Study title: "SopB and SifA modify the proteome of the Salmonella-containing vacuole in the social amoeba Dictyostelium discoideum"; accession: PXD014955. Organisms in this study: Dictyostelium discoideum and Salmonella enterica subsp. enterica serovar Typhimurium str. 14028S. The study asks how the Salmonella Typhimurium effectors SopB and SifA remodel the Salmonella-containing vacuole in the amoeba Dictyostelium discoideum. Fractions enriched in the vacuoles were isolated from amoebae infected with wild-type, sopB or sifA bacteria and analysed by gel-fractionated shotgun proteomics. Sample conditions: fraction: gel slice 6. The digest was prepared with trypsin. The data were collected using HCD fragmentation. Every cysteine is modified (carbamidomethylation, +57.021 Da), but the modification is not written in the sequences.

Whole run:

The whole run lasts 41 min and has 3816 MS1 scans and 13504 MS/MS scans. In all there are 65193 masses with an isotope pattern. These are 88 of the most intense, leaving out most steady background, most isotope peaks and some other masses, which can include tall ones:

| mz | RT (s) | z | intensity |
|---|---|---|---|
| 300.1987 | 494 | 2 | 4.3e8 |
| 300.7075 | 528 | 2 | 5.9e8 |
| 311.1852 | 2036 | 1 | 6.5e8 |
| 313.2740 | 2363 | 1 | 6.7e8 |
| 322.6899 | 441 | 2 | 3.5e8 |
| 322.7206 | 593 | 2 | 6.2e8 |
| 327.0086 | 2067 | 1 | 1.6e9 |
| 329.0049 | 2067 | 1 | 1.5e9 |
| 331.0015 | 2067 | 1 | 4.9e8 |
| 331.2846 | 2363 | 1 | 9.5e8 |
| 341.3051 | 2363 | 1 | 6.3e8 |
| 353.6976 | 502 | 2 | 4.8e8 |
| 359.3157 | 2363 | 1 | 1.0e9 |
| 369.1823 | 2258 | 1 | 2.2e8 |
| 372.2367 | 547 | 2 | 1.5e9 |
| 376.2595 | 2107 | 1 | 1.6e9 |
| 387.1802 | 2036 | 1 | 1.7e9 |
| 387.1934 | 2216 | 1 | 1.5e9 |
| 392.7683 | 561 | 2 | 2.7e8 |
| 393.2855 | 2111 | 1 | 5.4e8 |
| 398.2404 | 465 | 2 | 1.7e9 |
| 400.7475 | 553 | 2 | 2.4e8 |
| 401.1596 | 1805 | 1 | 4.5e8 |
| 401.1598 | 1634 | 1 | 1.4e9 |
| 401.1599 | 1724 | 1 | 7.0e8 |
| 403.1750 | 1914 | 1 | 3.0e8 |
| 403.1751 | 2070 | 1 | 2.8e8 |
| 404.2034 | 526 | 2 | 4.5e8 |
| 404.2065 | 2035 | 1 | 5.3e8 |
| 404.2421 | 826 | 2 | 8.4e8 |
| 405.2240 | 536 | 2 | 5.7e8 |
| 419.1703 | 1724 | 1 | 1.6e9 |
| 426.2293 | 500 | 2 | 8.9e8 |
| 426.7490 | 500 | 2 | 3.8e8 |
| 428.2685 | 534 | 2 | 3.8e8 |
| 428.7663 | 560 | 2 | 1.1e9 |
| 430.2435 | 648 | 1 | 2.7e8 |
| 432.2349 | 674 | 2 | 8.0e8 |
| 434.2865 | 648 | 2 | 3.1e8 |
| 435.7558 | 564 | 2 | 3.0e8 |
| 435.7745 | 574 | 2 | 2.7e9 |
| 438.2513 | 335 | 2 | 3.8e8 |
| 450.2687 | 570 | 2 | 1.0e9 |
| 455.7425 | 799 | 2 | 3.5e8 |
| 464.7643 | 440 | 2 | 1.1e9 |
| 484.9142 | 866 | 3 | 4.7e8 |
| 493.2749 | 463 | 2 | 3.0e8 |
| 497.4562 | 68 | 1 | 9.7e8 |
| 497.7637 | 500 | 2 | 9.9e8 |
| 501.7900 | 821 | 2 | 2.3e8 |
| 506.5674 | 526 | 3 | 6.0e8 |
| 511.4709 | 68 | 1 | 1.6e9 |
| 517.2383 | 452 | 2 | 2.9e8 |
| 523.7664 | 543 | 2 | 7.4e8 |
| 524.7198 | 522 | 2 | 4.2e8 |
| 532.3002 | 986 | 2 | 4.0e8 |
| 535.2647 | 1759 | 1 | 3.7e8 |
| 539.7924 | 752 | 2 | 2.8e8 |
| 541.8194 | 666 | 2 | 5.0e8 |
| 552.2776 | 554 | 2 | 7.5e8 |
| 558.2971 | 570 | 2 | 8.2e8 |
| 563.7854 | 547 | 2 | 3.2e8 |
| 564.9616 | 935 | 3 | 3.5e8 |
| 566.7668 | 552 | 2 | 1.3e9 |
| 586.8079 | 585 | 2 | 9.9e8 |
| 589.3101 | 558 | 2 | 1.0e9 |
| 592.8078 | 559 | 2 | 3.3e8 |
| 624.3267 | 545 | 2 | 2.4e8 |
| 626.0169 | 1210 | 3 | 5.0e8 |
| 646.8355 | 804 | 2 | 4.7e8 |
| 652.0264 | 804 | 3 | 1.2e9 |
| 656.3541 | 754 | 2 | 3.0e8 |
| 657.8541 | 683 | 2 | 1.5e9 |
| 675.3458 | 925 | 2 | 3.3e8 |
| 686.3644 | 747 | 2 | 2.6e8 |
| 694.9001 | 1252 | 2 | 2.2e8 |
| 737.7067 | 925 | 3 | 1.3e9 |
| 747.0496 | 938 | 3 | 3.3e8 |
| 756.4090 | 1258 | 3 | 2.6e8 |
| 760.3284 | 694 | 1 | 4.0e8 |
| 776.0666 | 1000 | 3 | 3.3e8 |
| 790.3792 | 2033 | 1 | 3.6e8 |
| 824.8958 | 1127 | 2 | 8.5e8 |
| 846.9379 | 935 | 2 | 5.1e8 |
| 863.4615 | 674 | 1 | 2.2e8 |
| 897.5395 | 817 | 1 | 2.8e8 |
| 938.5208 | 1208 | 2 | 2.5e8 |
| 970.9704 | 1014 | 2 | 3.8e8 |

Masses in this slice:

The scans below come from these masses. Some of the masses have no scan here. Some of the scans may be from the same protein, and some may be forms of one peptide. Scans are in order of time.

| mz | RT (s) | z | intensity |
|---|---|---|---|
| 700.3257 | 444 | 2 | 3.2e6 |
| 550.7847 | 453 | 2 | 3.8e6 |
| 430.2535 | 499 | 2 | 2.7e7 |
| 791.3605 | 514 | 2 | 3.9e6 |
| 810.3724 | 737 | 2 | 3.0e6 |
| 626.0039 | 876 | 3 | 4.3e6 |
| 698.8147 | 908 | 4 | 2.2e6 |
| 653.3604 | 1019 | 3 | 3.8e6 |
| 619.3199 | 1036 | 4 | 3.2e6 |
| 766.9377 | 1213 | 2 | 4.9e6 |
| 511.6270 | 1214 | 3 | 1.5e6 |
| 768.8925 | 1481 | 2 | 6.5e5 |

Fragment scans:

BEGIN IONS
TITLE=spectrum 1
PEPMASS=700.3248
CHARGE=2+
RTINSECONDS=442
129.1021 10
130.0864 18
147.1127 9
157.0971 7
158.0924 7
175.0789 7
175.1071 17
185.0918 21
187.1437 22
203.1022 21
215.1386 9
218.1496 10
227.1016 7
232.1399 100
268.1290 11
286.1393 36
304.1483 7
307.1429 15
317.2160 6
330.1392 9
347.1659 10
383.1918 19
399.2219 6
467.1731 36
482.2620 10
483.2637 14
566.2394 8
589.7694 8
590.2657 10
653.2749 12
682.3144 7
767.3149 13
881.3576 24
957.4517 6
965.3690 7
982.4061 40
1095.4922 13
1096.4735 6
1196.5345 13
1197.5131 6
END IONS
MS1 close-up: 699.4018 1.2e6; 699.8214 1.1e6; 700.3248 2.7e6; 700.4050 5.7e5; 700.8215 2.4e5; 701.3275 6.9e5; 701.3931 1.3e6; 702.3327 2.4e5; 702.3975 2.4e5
Matched peaks: y1 +K at 147.1127; y2 +C at 307.1429; y3 +C at 467.1731; y4 +V at 566.2394; y5 +S at 653.2749; y6 +N at 767.3149; y7 +N at 881.3576; y8 +T at 982.4061; y9 +L at 1095.4922; y10 +T at 1196.5345; b2 +TT at 203.1022; b3 +T at 304.1483; y1-H2O at 129.1021; y1-NH3 at 130.0864; y10-H2O^2 at 589.7694; b2-H2O at 185.0918; b3-H2O at 286.1393; b4-H2O at 399.2219; a2 at 175.1071; TL-CO internal at 187.1437; TL internal at 215.1386; TNN internal at 330.1392; y10-H2O^2 M+1 at 590.2657
Peptide: TTTLTNNSVCCK selected as M+1 (very strong, 99%)
Source protein: Beta-lactamase family protein (DDB_G0294597, B0G0Z7)

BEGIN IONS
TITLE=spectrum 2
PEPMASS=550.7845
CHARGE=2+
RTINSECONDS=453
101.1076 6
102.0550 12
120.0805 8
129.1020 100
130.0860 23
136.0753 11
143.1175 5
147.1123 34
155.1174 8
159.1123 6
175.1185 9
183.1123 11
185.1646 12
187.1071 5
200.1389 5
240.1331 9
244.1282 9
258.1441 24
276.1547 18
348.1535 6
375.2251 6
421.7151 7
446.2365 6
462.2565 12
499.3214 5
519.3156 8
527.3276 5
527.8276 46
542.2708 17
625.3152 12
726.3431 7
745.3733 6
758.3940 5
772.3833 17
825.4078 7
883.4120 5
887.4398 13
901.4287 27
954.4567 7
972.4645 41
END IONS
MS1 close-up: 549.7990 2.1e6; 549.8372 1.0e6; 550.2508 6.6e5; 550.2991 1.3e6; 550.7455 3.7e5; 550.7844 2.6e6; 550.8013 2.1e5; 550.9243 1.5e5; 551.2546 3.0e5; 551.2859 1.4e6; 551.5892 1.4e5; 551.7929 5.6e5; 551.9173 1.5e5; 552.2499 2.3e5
Matched peaks: y1 +K at 147.1123; y2 +E at 276.1547; y3 +V at 375.2251; y4 +S at 462.2565; y5 +Y at 625.3152; y6 +F at 772.3833; y7 +E at 901.4287; y8 +A at 972.4645; b2 +KA at 200.1389; b6 at 726.3431; b7 +V at 825.4078; b8 +E at 954.4567; y1-H2O at 129.1020; y1-NH3 at 130.0860; y2-H2O at 258.1441; y7-H2O at 883.4120; b2-NH3 at 183.1123; a1 at 101.1076; prec-NH3^2 at 542.2708; SV-CO internal at 159.1123; SV internal at 187.1071; AEF internal at 348.1535; immonium E at 102.0550; immonium F at 120.0805; immonium Y at 136.0753
Peptide: KAEFYSVEK (very strong, 99%)
Source protein: Beta-lactamase family protein (DDB_G0294597, B0G0Z7)

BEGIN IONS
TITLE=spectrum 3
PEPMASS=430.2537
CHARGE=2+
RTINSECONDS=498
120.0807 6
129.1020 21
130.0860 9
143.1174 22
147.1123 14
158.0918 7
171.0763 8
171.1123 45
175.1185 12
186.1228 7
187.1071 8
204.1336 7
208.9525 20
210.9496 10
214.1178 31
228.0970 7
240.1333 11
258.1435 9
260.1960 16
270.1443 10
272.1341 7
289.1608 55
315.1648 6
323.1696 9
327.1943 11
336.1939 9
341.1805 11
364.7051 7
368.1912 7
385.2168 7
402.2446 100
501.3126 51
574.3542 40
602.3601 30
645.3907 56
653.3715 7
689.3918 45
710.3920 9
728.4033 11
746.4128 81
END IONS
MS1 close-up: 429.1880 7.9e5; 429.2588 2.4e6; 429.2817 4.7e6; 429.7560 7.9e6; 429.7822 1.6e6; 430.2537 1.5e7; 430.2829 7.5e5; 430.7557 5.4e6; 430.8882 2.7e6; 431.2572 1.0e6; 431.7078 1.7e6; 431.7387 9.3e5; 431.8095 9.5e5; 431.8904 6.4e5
Matched peaks: y1 +R at 175.1185; y3 +GG at 289.1608; y4 +L at 402.2446; y5 +V at 501.3126; y6 +T at 602.3601; y7 +S at 689.3918; y8 +G at 746.4128; b2 +LG at 171.1123; b3 +S at 258.1435; y1-NH3 at 158.0918; y3-NH3 at 272.1341; y4-NH3 at 385.2168; y7-H2O^2 at 336.1939; y8-H2O at 728.4033; y8-H2O^2 at 364.7051; b3-H2O at 240.1333; b4-H2O at 341.1805; a2 at 143.1174
Peptide: LGSTVLGGR (very strong, 99%)
Source protein: Beta-lactamase family protein (DDB_G0294597, B0G0Z7)

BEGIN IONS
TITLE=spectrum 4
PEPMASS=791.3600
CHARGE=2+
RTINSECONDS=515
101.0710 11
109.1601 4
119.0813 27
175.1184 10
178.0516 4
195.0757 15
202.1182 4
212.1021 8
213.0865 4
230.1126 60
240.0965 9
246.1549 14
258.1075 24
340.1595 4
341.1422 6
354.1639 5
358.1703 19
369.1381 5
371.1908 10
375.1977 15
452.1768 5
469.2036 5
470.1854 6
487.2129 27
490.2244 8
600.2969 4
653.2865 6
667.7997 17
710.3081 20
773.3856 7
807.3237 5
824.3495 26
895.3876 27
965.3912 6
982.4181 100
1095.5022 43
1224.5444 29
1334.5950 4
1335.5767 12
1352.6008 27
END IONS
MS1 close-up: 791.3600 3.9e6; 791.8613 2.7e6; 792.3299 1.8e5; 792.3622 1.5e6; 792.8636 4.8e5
Matched peaks: y1 +R at 175.1184; y2 +A at 246.1549; y3 +E at 375.1977; y4 +D at 490.2244; y5 +Y at 653.2865; y6 +G at 710.3081; y7 +N at 824.3495; y8 +A at 895.3876; y9 +S at 982.4181; y10 +I at 1095.5022; y11 +E at 1224.5444; y12 +Q at 1352.6008; b2 +TQ at 230.1126; b3 +Q at 358.1703; b4 +E at 487.2129; b5 +I at 600.2969; y7-NH3 at 807.3237; y9-NH3 at 965.3912; y12-H2O at 1334.5950; y12-NH3 at 1335.5767; y12-H2O^2 at 667.7997; b2-H2O at 212.1021; b2-NH3 at 213.0865; b3-H2O at 340.1595; b3-NH3 at 341.1422; b4-H2O at 469.2036; b4-NH3 at 470.1854; a2 at 202.1182; QE-H2O internal at 240.0965; QE internal at 258.1075; QEI internal at 371.1908; immonium Q at 101.0710
Peptide: TQQEISANGYDEAR (very strong, 99%)
Source protein: Beta-lactamase family protein (DDB_G0294597, B0G0Z7)

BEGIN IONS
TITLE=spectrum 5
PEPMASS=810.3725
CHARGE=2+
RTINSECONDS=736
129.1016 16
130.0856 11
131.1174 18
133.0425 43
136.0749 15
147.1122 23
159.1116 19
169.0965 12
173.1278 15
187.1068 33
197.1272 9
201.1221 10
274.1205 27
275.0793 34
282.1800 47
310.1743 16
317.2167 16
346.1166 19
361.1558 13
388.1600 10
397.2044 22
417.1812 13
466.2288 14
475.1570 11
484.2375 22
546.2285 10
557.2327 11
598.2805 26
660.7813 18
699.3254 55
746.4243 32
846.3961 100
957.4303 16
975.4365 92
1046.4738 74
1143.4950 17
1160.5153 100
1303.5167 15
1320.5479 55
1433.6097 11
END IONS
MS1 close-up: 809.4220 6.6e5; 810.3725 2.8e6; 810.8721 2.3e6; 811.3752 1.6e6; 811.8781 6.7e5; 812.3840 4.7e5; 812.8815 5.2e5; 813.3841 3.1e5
Matched peaks: y1 +K at 147.1122; y2 +Y at 310.1743; y3 +S at 397.2044; y4 +S at 484.2375; y5 +N at 598.2805; y6 +T at 699.3254; y7 +F at 846.3961; y8 +E at 975.4365; y9 +A at 1046.4738; y10 +N at 1160.5153; y11 +C at 1320.5479; y11^2 at 660.7813; b2 +VS at 187.1068; y1-H2O at 129.1016; y1-NH3 at 130.0856; y4-H2O at 466.2288; y8-H2O at 957.4303; y10-NH3 at 1143.4950; y11-NH3 at 1303.5167; b2-H2O at 169.0965; b3-H2O at 282.1800; b5-NH3 at 557.2327; a2 at 159.1116; SL-CO internal at 173.1278; SL internal at 201.1221; LC internal at 274.1205; CN internal at 275.0793; CNA internal at 346.1166; LCN internal at 388.1600; CNAE internal at 475.1570; immonium C(cam) at 133.0425; immonium Y at 136.0749
Peptide: VSLCNAEFTNSSYK (very strong, 99%)
Source protein: Beta-lactamase family protein (DDB_G0294597, B0G0Z7)

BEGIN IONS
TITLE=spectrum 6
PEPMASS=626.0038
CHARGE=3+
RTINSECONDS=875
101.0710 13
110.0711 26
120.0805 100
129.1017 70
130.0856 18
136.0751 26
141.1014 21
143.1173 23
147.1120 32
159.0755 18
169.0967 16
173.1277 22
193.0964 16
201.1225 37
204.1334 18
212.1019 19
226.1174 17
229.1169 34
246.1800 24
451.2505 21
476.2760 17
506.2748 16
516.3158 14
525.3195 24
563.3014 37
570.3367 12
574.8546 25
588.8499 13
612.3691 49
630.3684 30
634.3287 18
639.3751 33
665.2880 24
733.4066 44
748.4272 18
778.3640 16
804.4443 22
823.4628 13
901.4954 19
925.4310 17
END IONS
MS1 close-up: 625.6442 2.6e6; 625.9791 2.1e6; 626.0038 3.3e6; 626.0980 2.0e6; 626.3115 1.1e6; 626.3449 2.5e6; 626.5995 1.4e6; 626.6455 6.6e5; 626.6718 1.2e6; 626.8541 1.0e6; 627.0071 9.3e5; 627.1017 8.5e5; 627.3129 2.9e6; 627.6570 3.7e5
Matched peaks: y1 +K at 147.1120; y2 +G at 204.1334; y6 at 612.3691; y8 +PN at 823.4628; y9^2 +K at 476.2760; b6 at 665.2880; b7 +L at 778.3640; b8 +F at 925.4310; y1-H2O at 129.1017; y1-NH3 at 130.0856; y4-NH3^2 at 201.1225; immonium Q at 101.0710; immonium H at 110.0711; immonium F at 120.0805
Peptide: [-17.0265]-QSTIDHLFKPNPPLTGK (strong, 90%)
Source protein: Beta-lactamase family protein (DDB_G0294597, B0G0Z7)

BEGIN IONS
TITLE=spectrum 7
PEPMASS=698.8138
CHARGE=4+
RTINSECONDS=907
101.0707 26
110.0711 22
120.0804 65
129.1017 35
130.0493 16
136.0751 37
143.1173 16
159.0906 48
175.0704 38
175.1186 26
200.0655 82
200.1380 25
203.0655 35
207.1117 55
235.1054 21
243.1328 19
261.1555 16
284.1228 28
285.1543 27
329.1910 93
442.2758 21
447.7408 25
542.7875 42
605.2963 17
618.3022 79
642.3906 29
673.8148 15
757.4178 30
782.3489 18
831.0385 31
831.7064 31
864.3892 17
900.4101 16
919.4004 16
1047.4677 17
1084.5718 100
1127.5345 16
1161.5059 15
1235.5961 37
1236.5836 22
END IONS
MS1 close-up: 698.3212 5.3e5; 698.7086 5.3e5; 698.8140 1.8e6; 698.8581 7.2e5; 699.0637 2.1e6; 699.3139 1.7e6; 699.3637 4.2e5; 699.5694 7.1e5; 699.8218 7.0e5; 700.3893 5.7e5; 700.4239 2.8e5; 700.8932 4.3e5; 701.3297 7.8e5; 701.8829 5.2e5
Matched peaks: y1 +R at 175.1186; y3 +PG at 329.1910; y4 +I at 442.2758; y6 +SL at 642.3906; y7 +D at 757.4178; y8^2 +H at 447.7408; y11 +PDE at 1235.5961; y11^2 at 618.3022; y21^3 at 831.0385; b2 +DS at 203.0655; b5 +VFR at 605.2963; b8 +PCG at 919.4004; y12-NH3^2 at 673.8148; b3-H2O at 284.1228; a2 at 175.0704; immonium Q at 101.0707; immonium H at 110.0711; immonium F at 120.0804
Peptide: DSVFRPCGM[+15.9949]FDTQPDEHDSLIPGR (strong, 90%)
Source protein: Beta-lactamase family protein (DDB_G0294597, B0G0Z7)

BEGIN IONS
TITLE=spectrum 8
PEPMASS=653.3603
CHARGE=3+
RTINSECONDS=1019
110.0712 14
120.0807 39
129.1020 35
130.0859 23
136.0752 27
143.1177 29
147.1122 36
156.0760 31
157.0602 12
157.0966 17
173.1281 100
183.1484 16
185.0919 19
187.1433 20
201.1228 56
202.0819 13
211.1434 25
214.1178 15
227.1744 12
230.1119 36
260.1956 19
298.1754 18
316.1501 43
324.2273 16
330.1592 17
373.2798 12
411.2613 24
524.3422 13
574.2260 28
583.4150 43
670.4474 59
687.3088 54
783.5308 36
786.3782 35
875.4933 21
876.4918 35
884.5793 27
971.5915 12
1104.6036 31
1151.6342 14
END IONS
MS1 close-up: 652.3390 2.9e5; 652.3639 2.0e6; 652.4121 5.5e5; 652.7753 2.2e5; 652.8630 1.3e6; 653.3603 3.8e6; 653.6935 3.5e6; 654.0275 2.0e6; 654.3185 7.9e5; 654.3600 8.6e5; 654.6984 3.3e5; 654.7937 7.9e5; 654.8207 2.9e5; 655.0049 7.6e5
Matched peaks: y1 +K at 147.1122; y2 +I at 260.1956; y3 +I at 373.2798; y3^2 at 187.1433; y5 +PI at 583.4150; y6 +S at 670.4474; y7 +L at 783.5308; y8 +T at 884.5793; b2 +SP at 185.0919; b5 +TQC at 574.2260; b6 +I at 687.3088; b7 +V at 786.3782; y1-H2O at 129.1020; y1-NH3 at 130.0859; a2 at 157.0966; LSP internal at 298.1754; PII internal at 324.2273; LSPI internal at 411.2613
Peptide: SPTQCIVNSSTLSPIIIK (very strong, 99%)
Source protein: Beta-lactamase family protein (DDB_G0294597, B0G0Z7)

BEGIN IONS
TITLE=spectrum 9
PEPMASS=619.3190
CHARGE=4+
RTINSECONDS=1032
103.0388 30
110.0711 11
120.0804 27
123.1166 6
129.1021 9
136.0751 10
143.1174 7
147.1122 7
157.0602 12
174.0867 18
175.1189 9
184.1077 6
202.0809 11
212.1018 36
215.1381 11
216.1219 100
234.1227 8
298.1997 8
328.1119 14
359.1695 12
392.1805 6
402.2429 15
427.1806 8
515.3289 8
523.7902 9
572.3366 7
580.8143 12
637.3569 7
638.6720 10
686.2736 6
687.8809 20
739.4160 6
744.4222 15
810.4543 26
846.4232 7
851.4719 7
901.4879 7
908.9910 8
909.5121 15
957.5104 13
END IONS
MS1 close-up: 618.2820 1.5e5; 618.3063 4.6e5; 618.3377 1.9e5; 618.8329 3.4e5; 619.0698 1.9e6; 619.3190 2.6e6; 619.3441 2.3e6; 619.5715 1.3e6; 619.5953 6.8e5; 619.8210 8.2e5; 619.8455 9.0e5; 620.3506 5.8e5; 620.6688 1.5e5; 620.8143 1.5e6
Matched peaks: y1 +R at 175.1189; y4 +GGI at 402.2429; y5 +L at 515.3289; y7 +SH at 739.4160; y8 +A at 810.4543; y9 +V at 909.5121; y10^2 +H at 523.7902; y11^2 +N at 580.8143; y12^2 +I at 637.3569; y13^2 +T at 687.8809; y14^2 +L at 744.4222; y16^2 +DV at 851.4719; y17^2 +D at 908.9910; y18^2 +P at 957.5104; y18^3 at 638.6720; b2 +NS at 202.0809; a2 at 174.0867; PN-CO internal at 184.1077; PN internal at 212.1018; LT internal at 215.1381; PDD internal at 328.1119; PNF internal at 359.1695; PDDV internal at 427.1806; PNFPDD internal at 686.2736; immonium H at 110.0711; immonium F at 120.0804
Peptide: NSPNFPDDVLTINHVASHLGGIR selected as M+1 (strong, 95%); alternatively NSPN[+0.9840]FPDDVLTINHVASHLGGIR (very weak, 5%)
Either deamidation, or the instrument picked a heavier isotope.
Source protein: Beta-lactamase family protein (DDB_G0294597, B0G0Z7)

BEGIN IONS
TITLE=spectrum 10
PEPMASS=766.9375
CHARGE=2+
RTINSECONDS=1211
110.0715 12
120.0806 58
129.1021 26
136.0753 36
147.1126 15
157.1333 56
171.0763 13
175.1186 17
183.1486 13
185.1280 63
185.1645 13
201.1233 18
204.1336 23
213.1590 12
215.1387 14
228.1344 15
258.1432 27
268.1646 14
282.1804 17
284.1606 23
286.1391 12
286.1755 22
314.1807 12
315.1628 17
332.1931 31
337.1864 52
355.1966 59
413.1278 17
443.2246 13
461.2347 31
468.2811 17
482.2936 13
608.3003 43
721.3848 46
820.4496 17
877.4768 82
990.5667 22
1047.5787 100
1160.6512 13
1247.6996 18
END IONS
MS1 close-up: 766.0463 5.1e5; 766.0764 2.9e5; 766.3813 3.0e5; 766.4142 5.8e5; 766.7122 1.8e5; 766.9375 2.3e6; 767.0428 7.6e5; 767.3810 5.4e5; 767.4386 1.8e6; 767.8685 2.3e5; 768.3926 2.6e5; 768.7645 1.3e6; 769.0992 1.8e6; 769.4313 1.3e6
Matched peaks: y1 +K at 147.1126; y2 +G at 204.1336; y3 +Q at 332.1931; y4 +E at 461.2347; y5 +F at 608.3003; y6 +L at 721.3848; y7 +V at 820.4496; y8 +G at 877.4768; y9 +L at 990.5667; y10 +G at 1047.5787; y11 +I at 1160.6512; y12 +S at 1247.6996; b2 +AL at 185.1280; b3 +T at 286.1755; y1-H2O at 129.1021; y3-H2O at 314.1807; y3-NH3 at 315.1628; y4-H2O at 443.2246; b3-H2O at 268.1646; b4-H2O at 355.1966; b5-H2O at 468.2811; a2 at 157.1333; VL-CO internal at 185.1645; SI internal at 201.1233; VL internal at 213.1590; LT internal at 215.1387; GLG internal at 228.1344; SIG internal at 258.1432; immonium F at 120.0806
Peptide: ALTSIGLGVLFEQGK (very strong, 99%)
Source protein: Beta-lactamase family protein (DDB_G0294597, B0G0Z7)

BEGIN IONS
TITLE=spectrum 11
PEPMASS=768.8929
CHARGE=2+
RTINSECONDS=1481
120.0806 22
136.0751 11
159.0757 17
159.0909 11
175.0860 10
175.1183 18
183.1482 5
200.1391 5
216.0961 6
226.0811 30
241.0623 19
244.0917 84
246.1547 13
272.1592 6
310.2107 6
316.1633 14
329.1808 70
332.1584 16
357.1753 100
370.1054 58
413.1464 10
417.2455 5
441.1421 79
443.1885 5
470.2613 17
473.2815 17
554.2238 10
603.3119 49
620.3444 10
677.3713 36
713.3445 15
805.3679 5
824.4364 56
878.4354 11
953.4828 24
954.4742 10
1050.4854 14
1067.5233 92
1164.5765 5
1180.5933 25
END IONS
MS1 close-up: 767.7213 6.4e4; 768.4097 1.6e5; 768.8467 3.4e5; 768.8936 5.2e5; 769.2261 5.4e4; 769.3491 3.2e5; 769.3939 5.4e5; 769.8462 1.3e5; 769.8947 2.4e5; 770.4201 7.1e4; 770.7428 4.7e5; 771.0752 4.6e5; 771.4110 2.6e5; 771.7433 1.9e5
Matched peaks: y1 +R at 175.1183; y2 +A at 246.1547; y4 +NL at 473.2815; y5 +F at 620.3444; y6 +G at 677.3713; y7 +F at 824.4364; y8 +E at 953.4828; y9 +N at 1067.5233; b2 +[+27.9949]-TN at 244.0917; b3 +L at 357.1753; b4 +I at 470.2613; b6 +NE at 713.3445; b2-H2O at 226.0811; a2 at 216.0961; a3 at 329.1808; immonium F at 120.0806
Peptide: [+27.9949]-TNLINEFGFNLAR (strong, 90%)
Source protein: Beta-lactamase family protein (DDB_G0294597, B0G0Z7)

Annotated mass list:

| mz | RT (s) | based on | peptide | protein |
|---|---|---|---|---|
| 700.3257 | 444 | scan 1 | TTTLTNNSVCCK selected as M+1 | Beta-lactamase family protein (B0G0Z7) |
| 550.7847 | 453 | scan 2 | KAEFYSVEK | Beta-lactamase family protein (B0G0Z7) |
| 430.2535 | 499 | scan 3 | LGSTVLGGR | Beta-lactamase family protein (B0G0Z7) |
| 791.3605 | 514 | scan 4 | TQQEISANGYDEAR | Beta-lactamase family protein (B0G0Z7) |
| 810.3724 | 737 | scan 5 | VSLCNAEFTNSSYK | Beta-lactamase family protein (B0G0Z7) |
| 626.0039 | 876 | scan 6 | [-17.0265]-QSTIDHLFKPNPPLTGK | Beta-lactamase family protein (B0G0Z7) |
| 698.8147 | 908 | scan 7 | DSVFRPCGM[+15.9949]FDTQPDEHDSLIPGR | Beta-lactamase family protein (B0G0Z7) |
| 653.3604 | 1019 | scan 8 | SPTQCIVNSSTLSPIIIK | Beta-lactamase family protein (B0G0Z7) |
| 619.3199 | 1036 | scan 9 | NSPNFPDDVLTINHVASHLGGIR selected as M+1 | Beta-lactamase family protein (B0G0Z7) |
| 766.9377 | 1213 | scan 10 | ALTSIGLGVLFEQGK | Beta-lactamase family protein (B0G0Z7) |
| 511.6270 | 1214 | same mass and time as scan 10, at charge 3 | ALTSIGLGVLFEQGK | Beta-lactamase family protein (B0G0Z7) |
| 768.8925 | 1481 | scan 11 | [+27.9949]-TNLINEFGFNLAR | Beta-lactamase family protein (B0G0Z7) |

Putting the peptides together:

- Scans 1, 2, 3, 4, 5, 6, 7, 8, 9, 10 and 11: 11 peptides of Beta-lactamase family protein (DDB_G0294597, B0G0Z7). These scans cover residues 34-63, 129-143, 159-181, 188-196, 261-284, 296-323, 339-347, 351-367 and 421-433 of its 440 residues.